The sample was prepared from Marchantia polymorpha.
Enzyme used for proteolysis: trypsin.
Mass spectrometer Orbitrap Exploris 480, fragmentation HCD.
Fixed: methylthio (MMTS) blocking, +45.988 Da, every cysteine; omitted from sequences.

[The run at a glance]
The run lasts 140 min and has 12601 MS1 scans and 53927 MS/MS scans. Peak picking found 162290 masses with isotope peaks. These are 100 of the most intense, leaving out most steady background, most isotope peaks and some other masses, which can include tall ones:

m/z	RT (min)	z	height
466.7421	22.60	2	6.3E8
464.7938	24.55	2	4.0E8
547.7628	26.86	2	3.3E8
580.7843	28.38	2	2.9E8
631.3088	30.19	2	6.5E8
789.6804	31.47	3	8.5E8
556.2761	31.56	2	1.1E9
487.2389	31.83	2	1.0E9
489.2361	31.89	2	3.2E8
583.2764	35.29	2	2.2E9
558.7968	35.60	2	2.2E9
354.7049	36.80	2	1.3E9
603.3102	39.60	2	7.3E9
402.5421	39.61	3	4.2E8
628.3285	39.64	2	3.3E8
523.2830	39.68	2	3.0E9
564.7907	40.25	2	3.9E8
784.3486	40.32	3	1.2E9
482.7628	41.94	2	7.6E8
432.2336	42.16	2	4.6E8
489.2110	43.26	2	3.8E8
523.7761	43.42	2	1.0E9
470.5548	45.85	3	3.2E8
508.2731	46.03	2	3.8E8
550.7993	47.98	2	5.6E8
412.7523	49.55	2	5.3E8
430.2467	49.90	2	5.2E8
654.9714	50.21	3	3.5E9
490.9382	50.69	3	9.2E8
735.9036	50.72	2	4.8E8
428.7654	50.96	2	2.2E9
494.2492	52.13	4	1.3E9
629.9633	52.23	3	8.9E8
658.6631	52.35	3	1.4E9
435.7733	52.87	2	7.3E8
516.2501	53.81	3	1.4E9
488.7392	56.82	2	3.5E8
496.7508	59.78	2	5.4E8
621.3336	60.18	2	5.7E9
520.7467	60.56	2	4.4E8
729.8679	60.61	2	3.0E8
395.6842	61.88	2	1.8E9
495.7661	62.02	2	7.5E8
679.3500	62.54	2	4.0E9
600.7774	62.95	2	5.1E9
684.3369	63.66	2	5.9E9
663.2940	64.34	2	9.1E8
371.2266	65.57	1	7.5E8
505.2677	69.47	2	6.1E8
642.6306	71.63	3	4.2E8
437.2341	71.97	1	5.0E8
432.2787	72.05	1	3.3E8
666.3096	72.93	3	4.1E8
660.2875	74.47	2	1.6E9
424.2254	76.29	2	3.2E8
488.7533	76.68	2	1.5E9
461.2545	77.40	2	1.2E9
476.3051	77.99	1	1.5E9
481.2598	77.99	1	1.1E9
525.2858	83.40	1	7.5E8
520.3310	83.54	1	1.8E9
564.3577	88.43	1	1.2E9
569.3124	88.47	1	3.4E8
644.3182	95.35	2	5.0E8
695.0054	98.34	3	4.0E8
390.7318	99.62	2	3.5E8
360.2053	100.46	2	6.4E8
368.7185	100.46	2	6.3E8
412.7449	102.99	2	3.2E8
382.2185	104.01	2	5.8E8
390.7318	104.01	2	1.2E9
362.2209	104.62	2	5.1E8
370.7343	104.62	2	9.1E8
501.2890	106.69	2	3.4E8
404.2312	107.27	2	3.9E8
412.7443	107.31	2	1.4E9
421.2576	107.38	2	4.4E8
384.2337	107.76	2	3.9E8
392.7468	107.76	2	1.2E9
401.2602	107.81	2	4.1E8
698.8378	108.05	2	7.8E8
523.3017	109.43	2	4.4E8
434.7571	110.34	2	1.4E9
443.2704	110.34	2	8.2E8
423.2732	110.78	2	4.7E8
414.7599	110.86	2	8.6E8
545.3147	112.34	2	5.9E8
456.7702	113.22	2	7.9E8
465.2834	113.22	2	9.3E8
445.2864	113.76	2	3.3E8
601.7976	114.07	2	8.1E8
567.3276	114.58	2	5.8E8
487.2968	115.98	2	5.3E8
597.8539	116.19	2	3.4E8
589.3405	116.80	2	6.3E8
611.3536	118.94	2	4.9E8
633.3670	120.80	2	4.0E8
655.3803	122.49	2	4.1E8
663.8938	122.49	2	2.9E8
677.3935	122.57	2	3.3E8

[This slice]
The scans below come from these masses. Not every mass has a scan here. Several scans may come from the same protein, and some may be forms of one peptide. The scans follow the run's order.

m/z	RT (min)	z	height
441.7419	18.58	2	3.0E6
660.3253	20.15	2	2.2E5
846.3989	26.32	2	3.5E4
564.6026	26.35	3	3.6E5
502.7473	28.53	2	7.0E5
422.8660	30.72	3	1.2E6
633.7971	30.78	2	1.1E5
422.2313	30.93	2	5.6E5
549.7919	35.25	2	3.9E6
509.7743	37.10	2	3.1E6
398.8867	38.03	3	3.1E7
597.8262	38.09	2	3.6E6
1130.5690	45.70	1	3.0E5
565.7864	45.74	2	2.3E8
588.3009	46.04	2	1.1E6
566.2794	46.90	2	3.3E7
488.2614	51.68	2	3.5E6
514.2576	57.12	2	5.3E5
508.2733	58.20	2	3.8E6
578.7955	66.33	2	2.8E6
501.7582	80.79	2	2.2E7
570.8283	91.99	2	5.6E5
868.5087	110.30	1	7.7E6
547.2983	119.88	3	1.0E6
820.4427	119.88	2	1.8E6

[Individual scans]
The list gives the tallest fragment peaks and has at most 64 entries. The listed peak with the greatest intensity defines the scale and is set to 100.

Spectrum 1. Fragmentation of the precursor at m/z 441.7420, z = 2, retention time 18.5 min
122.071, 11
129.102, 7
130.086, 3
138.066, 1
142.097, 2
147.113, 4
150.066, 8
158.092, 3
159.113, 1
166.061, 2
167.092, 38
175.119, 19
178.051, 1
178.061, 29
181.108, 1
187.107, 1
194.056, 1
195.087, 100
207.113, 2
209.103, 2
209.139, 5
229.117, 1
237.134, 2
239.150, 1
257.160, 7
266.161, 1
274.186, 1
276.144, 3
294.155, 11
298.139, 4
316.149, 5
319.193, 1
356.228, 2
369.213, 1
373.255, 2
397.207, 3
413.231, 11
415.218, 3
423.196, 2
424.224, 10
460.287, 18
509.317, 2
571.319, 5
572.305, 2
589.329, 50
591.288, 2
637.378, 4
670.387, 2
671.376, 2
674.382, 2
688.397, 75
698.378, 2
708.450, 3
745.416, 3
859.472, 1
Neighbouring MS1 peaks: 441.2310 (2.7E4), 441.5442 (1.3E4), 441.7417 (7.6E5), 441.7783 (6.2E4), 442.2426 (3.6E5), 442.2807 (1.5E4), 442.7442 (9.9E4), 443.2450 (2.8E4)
Candidate: GHVESVVR (99%)
Source protein: Plasma membrane ATPase (AXG93_1731s1010, A0A176VW81)
Fragment matches:
195.09  b2
688.40  y6
589.33  y5
167.09  a2
175.12  y1
460.29  y4
413.23  y7²⁺
294.16  b3
257.16  y2-NH3
209.14  internal HV-CO
316.15  internal VES
571.32  y5-H2O
298.14  internal VES-H2O
158.09  y1-NH3
415.22  internal VESV
276.14  b3-H2O
237.13  internal HV
373.26  y3
670.39  y6-H2O
572.31  y5-NH3
423.20  b4
356.23  y3-NH3
591.29  b6-H2O
671.38  y6-NH3
266.16  a3
274.19  y2
229.12  internal VE
159.11  internal SV-CO
187.11  internal SV

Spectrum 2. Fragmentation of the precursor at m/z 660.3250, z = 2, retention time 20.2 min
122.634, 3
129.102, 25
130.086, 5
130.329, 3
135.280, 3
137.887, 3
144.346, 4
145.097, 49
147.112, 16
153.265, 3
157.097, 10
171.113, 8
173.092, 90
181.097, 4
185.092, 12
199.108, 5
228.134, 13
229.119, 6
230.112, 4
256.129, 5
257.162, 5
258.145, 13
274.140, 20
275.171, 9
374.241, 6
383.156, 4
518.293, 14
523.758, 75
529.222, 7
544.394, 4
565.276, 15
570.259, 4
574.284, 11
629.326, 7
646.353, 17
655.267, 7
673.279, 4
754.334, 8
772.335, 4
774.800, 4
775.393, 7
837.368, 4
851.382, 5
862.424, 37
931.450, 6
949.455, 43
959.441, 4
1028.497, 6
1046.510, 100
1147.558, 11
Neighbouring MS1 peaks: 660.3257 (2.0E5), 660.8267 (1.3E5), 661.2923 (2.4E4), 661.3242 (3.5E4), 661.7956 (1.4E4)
Candidate: TATPSSEQGSVQK (99%)
Source protein: Major facilitator superfamily (MFS) profile domain-containing protein (AXG93_333s1080, A0A176VRK7)
Fragment matches:
1046.51  y10
173.09  b2
523.76  y10²⁺
145.10  a2
949.46  y9
862.42  y8
129.10  y1-H2O
274.14  b3
646.35  y6
147.11  y1
565.28  y11-H2O²⁺
518.29  y5
228.13  internal VQ
258.15  y2-NH3
185.09  internal PS
1147.56  y11
574.28  y11²⁺
157.10  internal PS-CO
275.17  y2
171.11  internal TP-CO
529.22  internal PSSEQ
775.39  y7
629.33  y6-NH3
931.45  y9-H2O
1028.50  y10-H2O
374.24  y3
130.09  y1-NH3
256.13  b3-H2O
257.16  y2-H2O
199.11  internal TP
181.10  internal TP-H2O

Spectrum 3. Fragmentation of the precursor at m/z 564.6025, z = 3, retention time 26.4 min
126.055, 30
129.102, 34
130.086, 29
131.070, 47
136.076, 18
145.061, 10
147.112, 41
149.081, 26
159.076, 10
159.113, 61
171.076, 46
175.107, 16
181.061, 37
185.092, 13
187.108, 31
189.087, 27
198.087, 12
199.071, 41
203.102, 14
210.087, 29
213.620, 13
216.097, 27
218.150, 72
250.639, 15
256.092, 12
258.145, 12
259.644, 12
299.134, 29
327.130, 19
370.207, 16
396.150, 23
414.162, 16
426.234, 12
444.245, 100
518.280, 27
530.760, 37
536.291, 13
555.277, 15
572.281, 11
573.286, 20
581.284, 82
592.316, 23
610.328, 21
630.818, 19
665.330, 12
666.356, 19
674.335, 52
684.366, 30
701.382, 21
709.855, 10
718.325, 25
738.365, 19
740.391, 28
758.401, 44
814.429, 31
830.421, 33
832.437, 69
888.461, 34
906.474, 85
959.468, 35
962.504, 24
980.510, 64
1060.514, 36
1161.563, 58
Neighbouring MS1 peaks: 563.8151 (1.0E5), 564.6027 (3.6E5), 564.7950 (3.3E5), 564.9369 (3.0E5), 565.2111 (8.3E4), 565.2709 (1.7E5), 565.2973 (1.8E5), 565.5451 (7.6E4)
Candidate: ESGASVTTEEKEPEAK (99%)
Source protein: Peptidase M50 domain-containing protein (AXG93_2116s1350, A0A176VKU4)
Fragment matches:
444.25  y4
581.28  y10²⁺
218.15  y2
159.11  internal SV-CO
1161.56  y10
674.34  y12²⁺
147.11  y1
199.07  b2-H2O
530.76  y9²⁺
1060.51  y9
959.47  y8
129.10  y1-H2O
830.42  y7
187.11  internal SV
130.09  y1-NH3
216.10  internal SGA
189.09  a2
701.38  y6
573.29  y5
327.13  b4-H2O
738.37  y14²⁺
630.82  y11²⁺
175.11  internal TT-CO
414.16  b5-H2O
555.28  y5-H2O
203.10  internal TT
213.62  y4-H2O²⁺
185.09  internal TT-H2O
258.15  internal EK
426.23  y4-H2O
665.33  y12-H2O²⁺
256.09  b3-H2O
198.09  internal SGA-H2O
572.28  y10-H2O²⁺
145.06  internal SG
709.86  y13²⁺
159.08  internal AS

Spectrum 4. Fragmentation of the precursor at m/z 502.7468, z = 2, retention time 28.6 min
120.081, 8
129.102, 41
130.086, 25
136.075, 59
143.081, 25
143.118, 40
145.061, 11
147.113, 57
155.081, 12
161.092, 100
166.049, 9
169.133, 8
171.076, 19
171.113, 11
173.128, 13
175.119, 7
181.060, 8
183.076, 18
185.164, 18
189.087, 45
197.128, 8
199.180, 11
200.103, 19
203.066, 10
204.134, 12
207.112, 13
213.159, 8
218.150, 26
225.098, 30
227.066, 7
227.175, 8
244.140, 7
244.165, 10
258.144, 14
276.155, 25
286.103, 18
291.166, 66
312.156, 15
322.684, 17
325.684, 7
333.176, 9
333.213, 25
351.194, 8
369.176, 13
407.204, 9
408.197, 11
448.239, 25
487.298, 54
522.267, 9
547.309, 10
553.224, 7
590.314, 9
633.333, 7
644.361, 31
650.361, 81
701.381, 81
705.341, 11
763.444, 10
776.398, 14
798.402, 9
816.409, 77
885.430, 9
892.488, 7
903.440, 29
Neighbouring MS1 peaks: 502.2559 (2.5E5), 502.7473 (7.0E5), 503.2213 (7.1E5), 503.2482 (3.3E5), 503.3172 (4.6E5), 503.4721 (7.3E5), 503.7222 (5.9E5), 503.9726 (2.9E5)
Candidate: TSDGPVDSVK (99%)
Source protein: Rab-GAP TBC domain-containing protein (AXG93_1054s1580, A0A176WPY1)
Fragment matches:
161.09  a2
701.38  y7
816.41  y8
147.11  y1
189.09  b2
129.10  y1-H2O
644.36  y6
903.44  y9
333.21  y3
448.24  y4
130.09  y1-NH3
171.08  b2-H2O
286.10  b3-H2O
322.68  y6²⁺
312.16  internal PVD
369.18  internal DGPV
155.08  internal GP
547.31  y5
203.07  internal SD
798.40  y8-H2O
885.43  y9-H2O
351.19  y7²⁺
169.13  internal PV-CO
197.13  internal PV
Apparently also in the isolation window: AQNM[+15.9949]M[+15.9949]EHEDEIYSRPK [z=4] - b2 200.10, y2 244.17, y4 487.30, y5 650.36, y6 763.44, y7 892.49

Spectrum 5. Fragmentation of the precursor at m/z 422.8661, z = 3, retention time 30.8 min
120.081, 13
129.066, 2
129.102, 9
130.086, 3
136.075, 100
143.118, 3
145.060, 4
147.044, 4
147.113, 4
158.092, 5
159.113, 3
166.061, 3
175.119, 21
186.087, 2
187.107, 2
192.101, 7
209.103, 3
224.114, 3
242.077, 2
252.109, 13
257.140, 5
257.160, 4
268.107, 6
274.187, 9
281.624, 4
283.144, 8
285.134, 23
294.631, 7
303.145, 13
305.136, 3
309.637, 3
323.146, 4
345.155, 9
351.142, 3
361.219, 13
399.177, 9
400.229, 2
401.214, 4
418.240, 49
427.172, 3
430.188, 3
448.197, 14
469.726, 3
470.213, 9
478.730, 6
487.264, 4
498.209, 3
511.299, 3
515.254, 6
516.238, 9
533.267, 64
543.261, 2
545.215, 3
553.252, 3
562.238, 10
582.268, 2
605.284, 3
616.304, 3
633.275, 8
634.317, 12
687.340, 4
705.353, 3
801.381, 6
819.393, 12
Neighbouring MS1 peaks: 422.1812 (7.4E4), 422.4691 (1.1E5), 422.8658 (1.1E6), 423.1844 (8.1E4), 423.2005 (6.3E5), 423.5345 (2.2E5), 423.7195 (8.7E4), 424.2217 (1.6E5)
Candidate: YFHNATN[+0.9840]GSVR (99%)
Source protein: Rab-GAP TBC domain-containing protein (AXG93_1054s1580, A0A176WPY1)
Fragment matches:
136.08  Imm-Y
533.27  y5
418.24  y4
285.13  internal FH
175.12  y1
448.20  b3
361.22  y3
252.11  internal HN
120.08  Imm-F
634.32  y6
819.39  y8
562.24  b4
470.21  y9-NH3²⁺
516.24  y5-NH3
274.19  y2
399.18  internal FHN
283.14  a2
633.28  b5
801.38  y8-H2O
515.25  y5-H2O
478.73  y9²⁺
158.09  y1-NH3
257.14  internal FH-CO
145.06  internal GS
281.62  b4²⁺
323.15  internal HNA
401.21  y4-NH3
257.16  y2-NH3
687.34  y7-H2O
705.35  y7
545.22  b4-NH3
469.73  y9-H2O²⁺
616.30  y6-H2O
430.19  b3-H2O
224.11  internal HN-CO
159.11  internal SV-CO
605.28  a5
187.11  internal SV
400.23  y4-H2O
543.26  y10-H2O²⁺
186.09  internal NA

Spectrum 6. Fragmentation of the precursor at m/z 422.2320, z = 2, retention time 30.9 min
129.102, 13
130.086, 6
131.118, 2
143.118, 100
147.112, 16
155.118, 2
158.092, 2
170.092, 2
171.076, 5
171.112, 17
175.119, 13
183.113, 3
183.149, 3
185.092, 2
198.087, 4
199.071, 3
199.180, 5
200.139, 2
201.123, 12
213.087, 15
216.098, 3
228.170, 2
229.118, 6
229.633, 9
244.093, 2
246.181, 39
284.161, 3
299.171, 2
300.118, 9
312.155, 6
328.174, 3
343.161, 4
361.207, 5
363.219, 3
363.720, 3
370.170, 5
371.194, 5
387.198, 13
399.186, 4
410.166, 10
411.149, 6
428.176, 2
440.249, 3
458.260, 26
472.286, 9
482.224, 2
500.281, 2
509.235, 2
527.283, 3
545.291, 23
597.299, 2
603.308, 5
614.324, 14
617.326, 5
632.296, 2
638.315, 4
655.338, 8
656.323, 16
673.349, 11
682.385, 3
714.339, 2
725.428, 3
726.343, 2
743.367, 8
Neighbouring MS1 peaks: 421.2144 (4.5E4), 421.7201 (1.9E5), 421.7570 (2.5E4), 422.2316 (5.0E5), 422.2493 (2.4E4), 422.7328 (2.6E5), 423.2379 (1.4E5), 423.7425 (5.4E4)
Candidate: GLQSPDVK (99%)
Source protein: Plasma membrane ATPase (AXG93_1731s1010, A0A176VW81)
Fragment matches:
143.12  a2
246.18  y2
458.26  y4
545.29  y5
171.11  b2
656.32  y6-NH3
147.11  y1
213.09  internal PD
129.10  y1-H2O
673.35  y6
300.12  internal SPD
229.63  y4²⁺
655.34  y6-H2O
312.16  internal PDV
130.09  y1-NH3
361.21  y3
198.09  internal QS-H2O
399.19  internal SPDV
216.10  internal QS
328.17  y6-H2O²⁺
440.25  y4-H2O
527.28  y5-H2O
428.18  internal QSPD
185.09  internal SP
299.17  b3
228.17  y2-H2O

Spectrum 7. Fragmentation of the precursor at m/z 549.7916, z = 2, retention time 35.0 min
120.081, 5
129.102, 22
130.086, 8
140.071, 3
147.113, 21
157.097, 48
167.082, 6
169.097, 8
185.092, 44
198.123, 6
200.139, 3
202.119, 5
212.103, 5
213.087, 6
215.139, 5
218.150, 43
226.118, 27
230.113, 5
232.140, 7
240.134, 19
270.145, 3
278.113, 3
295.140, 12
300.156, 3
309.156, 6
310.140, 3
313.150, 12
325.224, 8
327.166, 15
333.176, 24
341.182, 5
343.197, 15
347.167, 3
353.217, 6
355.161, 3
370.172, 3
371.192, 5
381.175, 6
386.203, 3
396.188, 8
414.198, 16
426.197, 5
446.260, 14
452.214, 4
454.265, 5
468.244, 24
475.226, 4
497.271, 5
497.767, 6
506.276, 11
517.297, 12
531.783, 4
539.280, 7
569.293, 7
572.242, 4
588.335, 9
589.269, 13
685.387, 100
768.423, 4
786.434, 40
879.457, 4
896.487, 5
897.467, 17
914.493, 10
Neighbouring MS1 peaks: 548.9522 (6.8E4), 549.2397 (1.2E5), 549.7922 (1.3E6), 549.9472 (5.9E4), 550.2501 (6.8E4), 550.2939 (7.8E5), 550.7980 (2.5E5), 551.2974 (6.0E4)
Candidate: SPQTPAAIDAK (99%)
Source protein: Rab-GAP TBC domain-containing protein (AXG93_1054s1580, A0A176WPY1)
Fragment matches:
685.39  y7
157.10  a2
185.09  b2
218.15  y2
786.43  y8
226.12  internal PQ
468.24  internal PAAID
333.18  y3
129.10  y1-H2O
147.11  y1
240.13  internal PAA
897.47  y9-NH3
414.20  b4
343.20  y7²⁺
327.17  internal PQT
446.26  y4
295.14  b3-H2O
313.15  b3
517.30  y5
506.28  y10²⁺
914.49  y9
588.34  y6
130.09  y1-NH3
169.10  internal PA
396.19  b4-H2O
539.28  internal PAAIDA
353.22  internal PAAI
198.12  internal PQ-CO
167.08  b2-H2O
309.16  internal PQT-H2O
497.77  y10-NH3²⁺
896.49  y9-H2O
212.10  internal QT-H2O
230.11  internal QT
341.18  internal TPAA
202.12  internal QT-CO
497.27  y10-H2O²⁺
371.19  internal AAID
768.42  y8-H2O
300.16  internal AID
200.14  y2-H2O
270.15  internal TPA
386.20  a4

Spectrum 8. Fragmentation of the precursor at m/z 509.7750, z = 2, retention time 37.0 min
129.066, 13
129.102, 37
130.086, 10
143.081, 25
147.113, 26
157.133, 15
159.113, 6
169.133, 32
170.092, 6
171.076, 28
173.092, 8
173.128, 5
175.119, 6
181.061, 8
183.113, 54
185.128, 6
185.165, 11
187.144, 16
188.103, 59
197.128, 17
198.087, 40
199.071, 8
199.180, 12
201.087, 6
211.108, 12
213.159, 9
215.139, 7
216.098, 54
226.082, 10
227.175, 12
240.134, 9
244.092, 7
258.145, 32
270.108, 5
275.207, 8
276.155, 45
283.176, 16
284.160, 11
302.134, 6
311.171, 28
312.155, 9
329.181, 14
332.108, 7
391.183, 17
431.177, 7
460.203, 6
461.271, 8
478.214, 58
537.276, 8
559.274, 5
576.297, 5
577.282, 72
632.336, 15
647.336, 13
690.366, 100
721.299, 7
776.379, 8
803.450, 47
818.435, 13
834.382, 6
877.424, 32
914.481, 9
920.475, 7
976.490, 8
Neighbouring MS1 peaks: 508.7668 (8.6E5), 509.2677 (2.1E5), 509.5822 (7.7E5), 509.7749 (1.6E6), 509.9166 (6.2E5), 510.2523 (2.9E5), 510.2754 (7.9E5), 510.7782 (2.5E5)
Candidate: NTIIVSDEK (99%)
Source protein: Rab-GAP TBC domain-containing protein (AXG93_1054s1580, A0A176WPY1)
Fragment matches:
690.37  y6
577.28  y5
188.10  a2
478.21  y4
216.10  b2
803.45  y7
276.16  y2
198.09  b2-H2O
129.10  y1-H2O
258.15  y2-H2O
311.17  b3-H2O
147.11  y1
391.18  y3
197.13  internal TI-H2O
187.14  internal TI-CO
329.18  b3
199.18  internal II-CO
227.18  internal II
185.17  internal IV-CO
130.09  y1-NH3
213.16  internal IV
312.16  b3-NH3
199.07  b2-NH3
431.18  internal VSDE
215.14  internal TI
332.11  internal SDE
460.20  y4-H2O
302.13  internal VSD
559.27  y5-H2O

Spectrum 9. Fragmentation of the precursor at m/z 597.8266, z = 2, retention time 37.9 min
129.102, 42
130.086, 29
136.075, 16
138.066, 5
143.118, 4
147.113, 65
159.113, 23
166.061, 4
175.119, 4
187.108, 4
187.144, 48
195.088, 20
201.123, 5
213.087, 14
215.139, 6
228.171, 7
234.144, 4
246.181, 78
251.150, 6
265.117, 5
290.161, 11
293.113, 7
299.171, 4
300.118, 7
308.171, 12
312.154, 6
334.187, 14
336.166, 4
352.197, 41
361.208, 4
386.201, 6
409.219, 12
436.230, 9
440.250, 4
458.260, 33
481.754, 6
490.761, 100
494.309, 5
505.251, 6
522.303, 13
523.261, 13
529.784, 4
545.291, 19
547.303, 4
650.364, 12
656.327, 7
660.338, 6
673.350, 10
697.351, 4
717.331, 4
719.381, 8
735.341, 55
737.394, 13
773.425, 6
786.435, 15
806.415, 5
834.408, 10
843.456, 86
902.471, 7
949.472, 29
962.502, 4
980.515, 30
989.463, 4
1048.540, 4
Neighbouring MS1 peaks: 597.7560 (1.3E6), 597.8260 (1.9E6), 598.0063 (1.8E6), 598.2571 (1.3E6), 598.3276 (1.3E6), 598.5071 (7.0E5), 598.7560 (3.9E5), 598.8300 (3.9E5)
Compared with scan 6, this peptide measures about 351.19 Da heavier. The peaks in common include scan 6's y1, y2, y3, y4, y5 and y6. Shifted by that mass: scan 6's b2 to 522.30 (b5 here), b3 to 650.36 (b6 here).
Candidate: TLHGLQSPDVK (99%)
Source protein: Plasma membrane ATPase (AXG93_1731s1010, A0A176VW81)
Fragment matches:
490.76  y9²⁺
843.46  y8
246.18  y2
147.11  y1
187.14  a2
129.10  y1-H2O
352.20  b3
458.26  y4
980.52  y9
130.09  y1-NH3
949.47  b9
195.09  internal HG
545.29  y5
786.44  y7
213.09  internal PD
334.19  b3-H2O
737.39  b7
522.30  b5
409.22  b4
308.17  internal LHG
650.36  b6
673.35  y6
436.23  internal HGLQ
719.38  b7-H2O
300.12  internal SPD
656.33  y6-NH3
228.17  y2-H2O
481.75  y9-H2O²⁺
386.20  internal GLQS
215.14  b2
251.15  internal LH
312.15  internal PDV
494.31  a5
962.50  y9-H2O
1048.54  b10
440.25  y4-H2O
361.21  y3
299.17  internal GLQ
547.30  y10²⁺

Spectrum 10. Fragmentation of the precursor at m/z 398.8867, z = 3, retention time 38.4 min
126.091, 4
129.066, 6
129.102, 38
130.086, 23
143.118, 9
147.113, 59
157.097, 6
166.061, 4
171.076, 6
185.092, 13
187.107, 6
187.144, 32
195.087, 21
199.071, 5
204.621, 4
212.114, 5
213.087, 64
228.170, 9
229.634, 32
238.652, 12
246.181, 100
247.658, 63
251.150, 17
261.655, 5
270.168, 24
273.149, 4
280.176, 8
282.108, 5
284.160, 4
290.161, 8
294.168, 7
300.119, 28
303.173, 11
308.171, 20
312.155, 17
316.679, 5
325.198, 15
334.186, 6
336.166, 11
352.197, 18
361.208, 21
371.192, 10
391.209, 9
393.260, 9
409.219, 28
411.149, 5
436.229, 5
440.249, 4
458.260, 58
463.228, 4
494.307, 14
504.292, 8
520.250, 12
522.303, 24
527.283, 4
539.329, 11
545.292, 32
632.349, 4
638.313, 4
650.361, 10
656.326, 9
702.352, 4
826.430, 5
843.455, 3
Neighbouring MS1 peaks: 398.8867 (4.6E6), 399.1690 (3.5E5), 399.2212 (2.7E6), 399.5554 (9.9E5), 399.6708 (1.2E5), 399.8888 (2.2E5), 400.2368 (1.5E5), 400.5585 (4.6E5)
The same neutral mass as scan 9, in a different charge state and at about the same time. Recurring here: scan 9's b5, b6, y1, y2, y3, y4, y5 and y8.
Candidate: TLHGLQSPDVK (99%)
Source protein: Plasma membrane ATPase (AXG93_1731s1010, A0A176VW81)
Fragment matches:
246.18  y2
213.09  internal PD
147.11  y1
458.26  y4
129.10  y1-H2O
545.29  y5
229.63  y4²⁺
187.14  a2
409.22  b4
300.12  internal SPD
522.30  b5
130.09  y1-NH3
361.21  y3
195.09  internal HG
308.17  internal LHG
352.20  b3
251.15  internal LH
312.16  internal PDV
494.31  a5
185.09  internal SP
650.36  b6
656.33  y6-NH3
228.17  y2-H2O
391.21  b4-H2O
504.29  b5-H2O
157.10  internal SP-CO
334.19  b3-H2O
282.11  internal SPD-H2O
826.43  y8-NH3
261.66  b5²⁺
436.23  internal HGLQ
316.68  b6-H2O²⁺
527.28  y5-H2O
273.15  y5²⁺
440.25  y4-H2O
632.35  b6-H2O
843.46  y8

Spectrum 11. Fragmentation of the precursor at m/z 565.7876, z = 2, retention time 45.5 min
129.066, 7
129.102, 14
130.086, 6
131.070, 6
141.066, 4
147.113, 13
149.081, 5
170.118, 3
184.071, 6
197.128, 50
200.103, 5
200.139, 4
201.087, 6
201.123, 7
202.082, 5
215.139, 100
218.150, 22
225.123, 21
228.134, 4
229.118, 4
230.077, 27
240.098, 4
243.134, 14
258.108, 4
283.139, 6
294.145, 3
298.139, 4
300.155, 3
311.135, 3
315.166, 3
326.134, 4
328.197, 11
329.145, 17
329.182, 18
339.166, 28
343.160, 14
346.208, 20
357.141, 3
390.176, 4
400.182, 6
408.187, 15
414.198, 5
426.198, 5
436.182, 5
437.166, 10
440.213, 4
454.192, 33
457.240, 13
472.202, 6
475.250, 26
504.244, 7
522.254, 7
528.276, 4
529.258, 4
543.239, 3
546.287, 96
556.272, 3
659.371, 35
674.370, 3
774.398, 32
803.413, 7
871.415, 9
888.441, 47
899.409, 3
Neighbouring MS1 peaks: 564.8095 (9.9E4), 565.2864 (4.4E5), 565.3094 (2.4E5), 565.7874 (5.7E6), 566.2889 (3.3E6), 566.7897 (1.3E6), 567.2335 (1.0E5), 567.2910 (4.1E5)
Candidate: ELNDIAEQAK (99%)
Source protein: Plasma membrane ATPase (AXG93_1731s1010, A0A176VW81)
Fragment matches:
215.14  a2
546.29  y5
888.44  y8
659.37  y6
454.19  b4-H2O
774.40  y7
339.17  b3-H2O
230.08  internal ND
475.25  y4
218.15  y2
225.12  b2-H2O
346.21  y3
329.18  a3
329.15  internal AEQ
129.10  y1-H2O
343.16  internal LND
243.13  b2
457.24  y4-H2O
147.11  y1
328.20  y3-H2O
871.42  y8-NH3
201.12  y2-NH3
201.09  internal AE
130.09  y1-NH3
400.18  internal AEQA
472.20  b4
200.10  internal QA
202.08  internal ND-CO
414.20  internal NDIA
229.12  internal DI
228.13  internal LN
240.10  internal EQ-H2O
528.28  y5-H2O
200.14  y2-H2O
258.11  internal EQ
529.26  y5-NH3
311.14  internal AEQ-H2O
300.16  internal DIA

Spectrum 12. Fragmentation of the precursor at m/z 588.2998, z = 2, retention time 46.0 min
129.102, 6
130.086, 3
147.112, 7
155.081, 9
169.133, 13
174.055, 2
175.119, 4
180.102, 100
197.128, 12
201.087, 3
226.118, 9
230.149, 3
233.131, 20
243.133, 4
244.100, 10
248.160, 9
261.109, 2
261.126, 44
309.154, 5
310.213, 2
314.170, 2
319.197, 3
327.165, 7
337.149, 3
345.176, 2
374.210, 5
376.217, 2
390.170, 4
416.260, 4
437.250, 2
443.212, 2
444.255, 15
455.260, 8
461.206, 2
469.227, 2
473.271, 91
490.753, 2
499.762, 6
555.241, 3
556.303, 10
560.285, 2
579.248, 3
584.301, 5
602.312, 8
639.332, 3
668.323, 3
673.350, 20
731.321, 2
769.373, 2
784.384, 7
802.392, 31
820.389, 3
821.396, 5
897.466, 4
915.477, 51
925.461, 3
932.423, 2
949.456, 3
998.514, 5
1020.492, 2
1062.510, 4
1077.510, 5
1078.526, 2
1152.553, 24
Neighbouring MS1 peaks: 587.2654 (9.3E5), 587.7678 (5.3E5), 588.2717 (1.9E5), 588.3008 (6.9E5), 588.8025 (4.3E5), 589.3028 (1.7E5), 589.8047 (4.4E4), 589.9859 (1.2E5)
Candidate: IM[+15.9949]IEAEPGATK (99%)
Source protein: Rab-GAP TBC domain-containing protein (AXG93_1054s1580, A0A176WPY1)
Fragment matches:
473.27  y5
915.48  y9
261.13  b2
802.39  y8
673.35  y7
233.13  a2
197.13  b2-CH4SO
556.30  parent-CH4SO²⁺
155.08  internal PG
248.16  y2
226.12  internal PGA
602.31  y6
455.26  y5-H2O
327.17  internal PGAT
147.11  y1
784.38  y8-H2O
129.10  y1-H2O
584.30  y6-H2O
998.51  y10-CH4SO
374.21  b3
1062.51  y10
243.13  internal IE
390.17  internal M[+15.9949]IE
897.47  y9-H2O
639.33  b6-CH4SO
319.20  y3
130.09  y1-NH3
201.09  internal EA
230.15  y2-H2O
461.21  internal M[+15.9949]IEA
443.21  internal IEAE
314.17  internal IEA
310.21  b3-CH4SO
376.22  y4

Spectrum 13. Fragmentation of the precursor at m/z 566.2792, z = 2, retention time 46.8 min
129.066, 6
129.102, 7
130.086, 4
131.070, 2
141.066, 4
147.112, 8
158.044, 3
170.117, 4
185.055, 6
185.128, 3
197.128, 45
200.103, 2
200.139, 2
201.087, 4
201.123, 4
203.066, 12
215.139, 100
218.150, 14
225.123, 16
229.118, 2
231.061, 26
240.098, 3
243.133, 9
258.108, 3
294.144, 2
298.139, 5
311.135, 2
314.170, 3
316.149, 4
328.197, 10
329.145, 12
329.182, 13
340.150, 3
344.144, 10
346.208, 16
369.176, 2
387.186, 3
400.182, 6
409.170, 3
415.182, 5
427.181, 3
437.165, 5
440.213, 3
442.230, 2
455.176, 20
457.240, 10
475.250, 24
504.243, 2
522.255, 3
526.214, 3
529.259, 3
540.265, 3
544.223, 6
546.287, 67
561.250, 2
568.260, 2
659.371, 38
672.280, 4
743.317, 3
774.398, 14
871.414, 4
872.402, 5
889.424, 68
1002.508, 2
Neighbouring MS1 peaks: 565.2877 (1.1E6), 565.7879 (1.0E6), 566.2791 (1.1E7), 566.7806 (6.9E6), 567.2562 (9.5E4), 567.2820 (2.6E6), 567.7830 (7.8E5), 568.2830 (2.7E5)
Relative to scan 11, the neutral mass is about 0.98 Da heavier. Recurring here: scan 11's b2, y1, y2, y3, y4, y5, y6 and y7. Shifted by that mass: that scan's y8 to 889.42.
Candidate: ELN[+0.9840]DIAEQAK (99%)
Source protein: Plasma membrane ATPase (AXG93_1731s1010, A0A176VW81)
Fragment matches:
215.14  a2
889.42  y8
546.29  y5
659.37  y6
231.06  internal N[+0.9840]D
475.25  y4
455.18  b4-H2O
346.21  y3
225.12  b2-H2O
774.40  y7
218.15  y2
329.18  y3-NH3
329.15  internal AEQ
203.07  internal N[+0.9840]D-CO
344.14  internal LN[+0.9840]D
328.20  y3-H2O
457.24  y4-H2O
243.13  b2
147.11  y1
129.10  y1-H2O
400.18  internal AEQA
415.18  internal N[+0.9840]DIA
872.40  y8-NH3
871.41  y8-H2O
201.09  internal AE
130.09  y1-NH3
201.12  y2-NH3
185.13  internal IA
529.26  y5-NH3
258.11  internal EQ
240.10  internal EQ-H2O
314.17  internal IAE
340.15  b3-H2O
200.10  internal QA
229.12  internal LN[+0.9840]
1002.51  y9
311.14  internal AEQ-H2O
442.23  internal IAEQ
568.26  b5-H2O
200.14  y2-H2O

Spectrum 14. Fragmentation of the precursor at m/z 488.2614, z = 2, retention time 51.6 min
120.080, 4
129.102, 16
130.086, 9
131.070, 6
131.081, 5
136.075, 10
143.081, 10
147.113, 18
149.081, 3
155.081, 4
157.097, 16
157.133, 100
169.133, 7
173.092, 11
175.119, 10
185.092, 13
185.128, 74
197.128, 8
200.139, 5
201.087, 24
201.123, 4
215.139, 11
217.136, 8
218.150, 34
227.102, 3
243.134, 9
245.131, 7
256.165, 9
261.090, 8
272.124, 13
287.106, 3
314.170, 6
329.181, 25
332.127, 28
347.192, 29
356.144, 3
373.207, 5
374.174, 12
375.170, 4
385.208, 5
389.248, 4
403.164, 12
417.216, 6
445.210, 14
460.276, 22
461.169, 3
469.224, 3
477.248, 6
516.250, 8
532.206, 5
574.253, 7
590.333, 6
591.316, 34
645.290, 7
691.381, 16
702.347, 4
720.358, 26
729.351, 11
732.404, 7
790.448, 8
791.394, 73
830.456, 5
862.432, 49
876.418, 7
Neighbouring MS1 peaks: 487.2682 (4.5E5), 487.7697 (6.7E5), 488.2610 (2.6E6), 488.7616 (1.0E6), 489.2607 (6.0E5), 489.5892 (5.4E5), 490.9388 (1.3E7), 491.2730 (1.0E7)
Candidate: LAAEMIEAK (99%)
Source protein: Rab-GAP TBC domain-containing protein (AXG93_1054s1580, A0A176WPY1)
Fragment matches:
157.13  a2
185.13  b2
791.39  y7
862.43  y8
591.32  y5
218.15  y2
347.19  y3
332.13  internal AEM
720.36  y6
329.18  y3-H2O
201.09  internal AE
460.28  y4
147.11  y1
129.10  y1-H2O
445.21  internal AEMI
272.12  internal AAE
374.17  internal EMI
403.16  internal AAEM
173.09  internal AE-CO
215.14  internal IE-CO
143.08  internal AA
243.13  internal IE
130.09  y1-NH3
256.17  b3
261.09  internal EM
217.14  internal MI-CO
516.25  b5
245.13  internal MI
314.17  internal IEA
385.21  b4
200.14  y2-H2O
702.35  y6-H2O
201.12  y2-NH3

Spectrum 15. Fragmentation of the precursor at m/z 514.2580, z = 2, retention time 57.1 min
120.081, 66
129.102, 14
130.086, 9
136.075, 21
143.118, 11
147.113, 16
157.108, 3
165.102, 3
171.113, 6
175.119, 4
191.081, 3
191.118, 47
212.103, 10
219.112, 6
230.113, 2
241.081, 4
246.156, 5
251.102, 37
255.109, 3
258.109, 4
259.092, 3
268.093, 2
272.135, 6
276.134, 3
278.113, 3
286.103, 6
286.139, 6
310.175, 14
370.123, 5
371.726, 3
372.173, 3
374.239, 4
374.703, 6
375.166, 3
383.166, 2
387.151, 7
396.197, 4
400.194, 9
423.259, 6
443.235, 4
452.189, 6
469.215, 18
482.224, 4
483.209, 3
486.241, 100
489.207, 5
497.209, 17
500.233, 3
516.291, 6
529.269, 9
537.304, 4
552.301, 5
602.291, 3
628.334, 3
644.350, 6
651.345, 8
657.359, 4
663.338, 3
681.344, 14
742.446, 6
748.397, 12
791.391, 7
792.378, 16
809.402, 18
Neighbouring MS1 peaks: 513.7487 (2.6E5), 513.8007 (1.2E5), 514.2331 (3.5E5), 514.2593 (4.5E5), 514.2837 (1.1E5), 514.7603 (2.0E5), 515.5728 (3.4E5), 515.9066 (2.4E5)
Candidate: AFQEELYK (99%)
Source protein: Prolyl endopeptidase (AXG93_1175s1110, A0A176VP96)
Fragment matches:
120.08  Imm-F
191.12  a2
136.08  Imm-Y
809.40  y6
147.11  y1
792.38  y6-NH3
129.10  y1-H2O
310.18  y2
681.34  y5
130.09  y1-NH3
791.39  y6-H2O
387.15  internal QEE
219.11  b2
423.26  y3
552.30  y4
396.20  y6-H2O²⁺
500.23  internal QEEL
372.17  internal EEL
663.34  y5-H2O

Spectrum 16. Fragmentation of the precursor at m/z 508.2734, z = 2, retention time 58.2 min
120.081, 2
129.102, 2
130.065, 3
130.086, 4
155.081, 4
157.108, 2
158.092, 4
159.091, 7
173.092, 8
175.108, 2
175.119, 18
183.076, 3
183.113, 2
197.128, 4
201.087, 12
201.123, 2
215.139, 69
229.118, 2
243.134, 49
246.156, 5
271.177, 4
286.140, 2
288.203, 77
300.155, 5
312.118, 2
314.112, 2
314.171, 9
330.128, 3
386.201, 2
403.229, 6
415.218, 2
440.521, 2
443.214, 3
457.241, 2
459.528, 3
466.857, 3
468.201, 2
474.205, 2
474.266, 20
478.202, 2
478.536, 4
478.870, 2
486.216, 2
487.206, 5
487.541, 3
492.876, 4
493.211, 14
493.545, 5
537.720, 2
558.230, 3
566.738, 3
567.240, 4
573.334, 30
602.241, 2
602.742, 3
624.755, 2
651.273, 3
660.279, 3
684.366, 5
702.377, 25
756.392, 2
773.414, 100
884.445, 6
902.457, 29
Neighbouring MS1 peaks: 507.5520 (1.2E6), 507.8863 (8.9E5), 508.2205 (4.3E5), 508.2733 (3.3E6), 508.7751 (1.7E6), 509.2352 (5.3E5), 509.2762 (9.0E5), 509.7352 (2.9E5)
Candidate: LEAEVADLR (99%)
Source protein: Rab-GAP TBC domain-containing protein (AXG93_1054s1580, A0A176WPY1)
Fragment matches:
773.41  y7
288.20  y2
215.14  a2
243.13  b2
573.33  y5
902.46  y8
702.38  y6
474.27  y4
175.12  y1
201.09  internal EA
314.17  b3
173.09  internal EA-CO
403.23  y3
884.45  y8-H2O
300.16  internal AEV
684.37  y6-H2O
158.09  y1-NH3
271.18  y2-NH3
183.08  internal EA-H2O
443.21  b4
330.13  internal EAE
312.12  internal EAE-H2O
201.12  internal EV-CO
286.14  internal VAD
457.24  y4-NH3
386.20  y3-NH3
229.12  internal EV
756.39  y7-NH3
157.11  y1-H2O
415.22  a4

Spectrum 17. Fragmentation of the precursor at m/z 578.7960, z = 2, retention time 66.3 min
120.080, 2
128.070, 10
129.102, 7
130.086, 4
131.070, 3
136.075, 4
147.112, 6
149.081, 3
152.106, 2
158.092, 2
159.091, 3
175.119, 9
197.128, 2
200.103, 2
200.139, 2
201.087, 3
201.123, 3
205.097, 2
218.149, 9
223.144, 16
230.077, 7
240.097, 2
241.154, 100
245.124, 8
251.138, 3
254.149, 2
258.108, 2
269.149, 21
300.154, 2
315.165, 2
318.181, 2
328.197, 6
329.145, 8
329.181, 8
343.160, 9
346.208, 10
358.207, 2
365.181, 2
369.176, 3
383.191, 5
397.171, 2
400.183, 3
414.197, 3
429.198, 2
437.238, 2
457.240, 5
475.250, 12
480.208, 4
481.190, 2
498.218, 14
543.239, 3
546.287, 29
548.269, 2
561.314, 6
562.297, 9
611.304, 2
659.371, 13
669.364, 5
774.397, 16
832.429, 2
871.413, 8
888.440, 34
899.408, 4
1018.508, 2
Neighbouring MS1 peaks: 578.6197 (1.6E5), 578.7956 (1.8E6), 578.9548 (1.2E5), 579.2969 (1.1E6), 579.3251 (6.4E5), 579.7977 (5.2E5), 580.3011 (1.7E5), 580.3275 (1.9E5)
Against scan 11, this peptide measures about 26.02 Da heavier. Shared peaks include that scan's y1, y2, y3, y4, y5, y6, y7 and y8. Shifted by that mass: that scan's b2 to 269.15, b4 to 498.22.
Candidate: [+26.0157]-ELNDIAEQAK (85%)
Source protein: Plasma membrane ATPase (AXG93_1731s1010, A0A176VW81)
Fragment matches:
241.15  a2
888.44  y8
546.29  y5
269.15  b2
774.40  y7
498.22  b4
659.37  y6
475.25  y4
128.07  a1
346.21  y3
218.15  y2
343.16  internal LND
329.15  internal AEQ
329.18  y3-NH3
871.41  y8-NH3
129.10  y1-H2O
230.08  internal ND
147.11  y1
328.20  y3-H2O
457.24  y4-H2O
383.19  b3
480.21  b4-H2O
130.09  y1-NH3
414.20  internal NDIA
201.09  internal AE
400.18  internal AEQA
201.12  y2-NH3
251.14  b2-H2O
258.11  internal EQ
200.14  y2-H2O
200.10  internal QA
240.10  internal EQ-H2O
365.18  b3-H2O
300.15  internal DIA
611.30  b5
429.20  internal DIAE
481.19  b4-NH3

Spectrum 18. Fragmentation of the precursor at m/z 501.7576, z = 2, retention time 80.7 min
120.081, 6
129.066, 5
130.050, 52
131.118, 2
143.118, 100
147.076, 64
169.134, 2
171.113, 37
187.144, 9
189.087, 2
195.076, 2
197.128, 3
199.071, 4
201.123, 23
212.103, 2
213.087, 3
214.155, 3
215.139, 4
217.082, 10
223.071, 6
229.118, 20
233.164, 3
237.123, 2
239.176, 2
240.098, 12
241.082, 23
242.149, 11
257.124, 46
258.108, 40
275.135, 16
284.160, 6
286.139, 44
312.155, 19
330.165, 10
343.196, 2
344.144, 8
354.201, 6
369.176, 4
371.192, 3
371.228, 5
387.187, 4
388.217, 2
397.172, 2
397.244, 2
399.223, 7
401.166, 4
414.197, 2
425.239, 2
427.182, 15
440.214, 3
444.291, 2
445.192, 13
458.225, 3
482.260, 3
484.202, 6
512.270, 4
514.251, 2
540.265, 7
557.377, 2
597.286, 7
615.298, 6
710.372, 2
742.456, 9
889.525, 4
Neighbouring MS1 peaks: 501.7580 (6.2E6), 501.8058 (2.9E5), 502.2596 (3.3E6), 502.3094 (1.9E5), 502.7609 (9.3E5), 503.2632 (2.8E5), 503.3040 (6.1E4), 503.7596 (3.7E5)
Candidate: GLDIDTIQQ (50%) / GIDIDTIQQ (50%)
Source protein: Plasma membrane ATPase (AXG93_1731s1010, A0A176VW81)
Fragment matches (top candidate):
143.12  a2
147.08  y1
130.05  y1-NH3
257.12  y2-H2O
286.14  b3
258.11  y2-NH3
171.11  b2
201.12  internal LD-CO
229.12  internal LD
312.16  internal IDT-H2O
275.14  y2
445.19  internal DIDT
242.15  internal IQ
217.08  internal DT
330.17  internal IDT
187.14  internal TI-CO
344.14  internal DID
597.29  b6-H2O
399.22  b4
615.30  b6
129.07  y1-H2O
371.23  a4
215.14  internal TI
199.07  internal DT-H2O
214.16  internal IQ-CO
458.23  internal DTIQ
197.13  internal TI-H2O
371.19  y3-NH3
710.37  b7-H2O
189.09  internal DT-CO
514.25  b5
343.20  internal TIQ
388.22  y3

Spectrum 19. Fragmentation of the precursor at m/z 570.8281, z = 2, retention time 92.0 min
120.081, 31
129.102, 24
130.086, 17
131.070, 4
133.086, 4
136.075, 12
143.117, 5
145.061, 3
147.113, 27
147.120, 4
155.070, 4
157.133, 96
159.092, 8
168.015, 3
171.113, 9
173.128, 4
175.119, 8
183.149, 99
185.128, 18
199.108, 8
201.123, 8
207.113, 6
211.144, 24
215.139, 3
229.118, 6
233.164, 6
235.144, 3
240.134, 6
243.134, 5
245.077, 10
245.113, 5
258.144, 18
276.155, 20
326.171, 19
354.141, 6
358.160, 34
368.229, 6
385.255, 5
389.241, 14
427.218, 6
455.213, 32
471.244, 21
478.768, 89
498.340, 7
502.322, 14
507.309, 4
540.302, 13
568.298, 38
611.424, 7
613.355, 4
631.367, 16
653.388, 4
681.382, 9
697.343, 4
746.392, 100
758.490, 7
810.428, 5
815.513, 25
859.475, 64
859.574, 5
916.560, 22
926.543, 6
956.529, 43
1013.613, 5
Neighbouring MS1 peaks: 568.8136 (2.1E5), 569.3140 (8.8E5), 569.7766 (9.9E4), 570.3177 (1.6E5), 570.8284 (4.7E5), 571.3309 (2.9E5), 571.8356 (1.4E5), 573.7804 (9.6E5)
Candidate: ALPIDELIEK (99%)
Source protein: Plasma membrane ATPase (AXG93_1731s1010, A0A176VW81)
Fragment matches:
746.39  y6
183.15  internal LP-CO
157.13  a2
478.77  y8²⁺
859.48  y7
956.53  y8
568.30  internal PIDEL
358.16  internal IDE
455.21  internal PIDE
147.11  y1
211.14  internal LP
129.10  y1-H2O
471.24  internal IDEL
276.16  y2
326.17  internal PID
258.14  y2-H2O
185.13  b2
130.09  y1-NH3
631.37  y5
389.24  y3
502.32  y4
245.08  internal DE
681.38  internal PIDELI
201.12  internal ID-CO
229.12  internal ID
243.13  internal EL
613.36  y5-H2O
215.14  internal EL-CO

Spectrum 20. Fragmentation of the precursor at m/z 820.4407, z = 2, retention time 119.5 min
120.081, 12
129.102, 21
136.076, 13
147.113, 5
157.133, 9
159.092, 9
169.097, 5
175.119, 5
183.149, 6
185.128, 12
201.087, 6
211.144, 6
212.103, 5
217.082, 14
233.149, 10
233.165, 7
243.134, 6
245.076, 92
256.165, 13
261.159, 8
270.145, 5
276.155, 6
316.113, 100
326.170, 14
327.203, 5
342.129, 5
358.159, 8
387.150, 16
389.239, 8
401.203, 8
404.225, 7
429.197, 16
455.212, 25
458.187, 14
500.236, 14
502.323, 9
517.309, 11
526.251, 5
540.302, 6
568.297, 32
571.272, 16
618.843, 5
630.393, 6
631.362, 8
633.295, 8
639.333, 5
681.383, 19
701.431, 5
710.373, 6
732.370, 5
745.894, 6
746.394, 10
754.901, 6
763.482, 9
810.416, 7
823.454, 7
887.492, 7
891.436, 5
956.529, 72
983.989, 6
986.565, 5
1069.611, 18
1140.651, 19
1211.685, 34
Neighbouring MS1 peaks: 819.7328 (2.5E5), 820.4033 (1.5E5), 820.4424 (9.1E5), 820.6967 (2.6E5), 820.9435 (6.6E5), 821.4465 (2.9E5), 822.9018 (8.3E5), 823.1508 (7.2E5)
Compared with scan 19, the neutral mass is about 499.23 Da heavier. Recurring here: that scan's y1, y2, y3, y4, y5, y6 and y8.
Candidate: DEAIAALPIDELIEK (99%)
Source protein: Plasma membrane ATPase (AXG93_1731s1010, A0A176VW81)
Fragment matches:
316.11  b3
245.08  b2
956.53  y8
1211.69  y11
568.30  internal PIDEL
455.21  internal PIDE
129.10  y1-H2O
681.38  internal PIDELI
1140.65  y10
1069.61  y9
429.20  b4
571.27  b6
217.08  a2
326.17  internal PID
500.24  b5
256.17  internal AIA
185.13  internal AI
746.39  y6
502.32  y4
157.13  internal AI-CO
358.16  internal IDE
401.20  a4
631.36  y5
389.24  y3
243.13  internal EL
183.15  internal LP-CO
201.09  internal EA
211.14  internal LP
276.16  y2
327.20  internal AIAA
147.11  y1

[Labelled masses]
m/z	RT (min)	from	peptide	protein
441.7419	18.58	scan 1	GHVESVVR	Plasma membrane ATPase (A0A176VW81)
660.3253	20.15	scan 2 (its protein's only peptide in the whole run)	TATPSSEQGSVQK	Major facilitator superfamily (MFS) profile domain-containing protein (A0A176VRK7) (rests on one peptide)
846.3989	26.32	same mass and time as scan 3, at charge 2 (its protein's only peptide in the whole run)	ESGASVTTEEKEPEAK	Peptidase M50 domain-containing protein (A0A176VKU4) (rests on one peptide)
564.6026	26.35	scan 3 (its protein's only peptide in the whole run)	ESGASVTTEEKEPEAK	Peptidase M50 domain-containing protein (A0A176VKU4) (rests on one peptide)
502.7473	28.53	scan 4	TSDGPVDSVK	Rab-GAP TBC domain-containing protein (A0A176WPY1)
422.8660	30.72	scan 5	YFHNATN[+0.9840]GSVR	Rab-GAP TBC domain-containing protein (A0A176WPY1)
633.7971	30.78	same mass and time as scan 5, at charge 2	YFHNATN[+0.9840]GSVR	Rab-GAP TBC domain-containing protein (A0A176WPY1)
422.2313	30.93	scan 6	GLQSPDVK	Plasma membrane ATPase (A0A176VW81)
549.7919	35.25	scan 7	SPQTPAAIDAK	Rab-GAP TBC domain-containing protein (A0A176WPY1)
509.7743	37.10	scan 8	NTIIVSDEK	Rab-GAP TBC domain-containing protein (A0A176WPY1)
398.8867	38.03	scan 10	TLHGLQSPDVK	Plasma membrane ATPase (A0A176VW81)
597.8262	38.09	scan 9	TLHGLQSPDVK	Plasma membrane ATPase (A0A176VW81)
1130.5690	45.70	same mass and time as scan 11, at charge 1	ELNDIAEQAK	Plasma membrane ATPase (A0A176VW81)
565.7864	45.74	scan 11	ELNDIAEQAK	Plasma membrane ATPase (A0A176VW81)
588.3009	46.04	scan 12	IM[+15.9949]IEAEPGATK	Rab-GAP TBC domain-containing protein (A0A176WPY1)
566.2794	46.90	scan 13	ELN[+0.9840]DIAEQAK	Plasma membrane ATPase (A0A176VW81)
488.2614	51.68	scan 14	LAAEMIEAK	Rab-GAP TBC domain-containing protein (A0A176WPY1)
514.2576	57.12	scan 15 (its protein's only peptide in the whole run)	AFQEELYK	Prolyl endopeptidase (A0A176VP96) (rests on one peptide)
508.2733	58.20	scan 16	LEAEVADLR	Rab-GAP TBC domain-containing protein (A0A176WPY1)
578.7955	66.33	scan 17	[+26.0157]-ELNDIAEQAK	Plasma membrane ATPase (A0A176VW81)
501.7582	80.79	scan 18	GLDIDTIQQ (I or L uncertain)	Plasma membrane ATPase (A0A176VW81)
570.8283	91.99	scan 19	ALPIDELIEK	Plasma membrane ATPase (A0A176VW81)
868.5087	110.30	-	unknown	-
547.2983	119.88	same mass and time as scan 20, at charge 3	DEAIAALPIDELIEK	Plasma membrane ATPase (A0A176VW81)
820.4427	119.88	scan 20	DEAIAALPIDELIEK	Plasma membrane ATPase (A0A176VW81)

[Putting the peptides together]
- Scans 1, 6, 9, 10, 11, 13, 17, 18, 19 and 20: 7 peptides of Plasma membrane ATPase (AXG93_1731s1010, A0A176VW81). These scans cover residues 713-727, 1051-1061, 1071-1080, 1096-1103 and 1106-1114 of its 1118 residues.
- Scans 4, 5, 7, 8, 12, 14 and 16: 7 peptides of Rab-GAP TBC domain-containing protein (AXG93_1054s1580, A0A176WPY1). These scans cover residues 107-117, 173-182, 605-613, 621-631, 722-730, 780-788 and 859-869 of its 966 residues.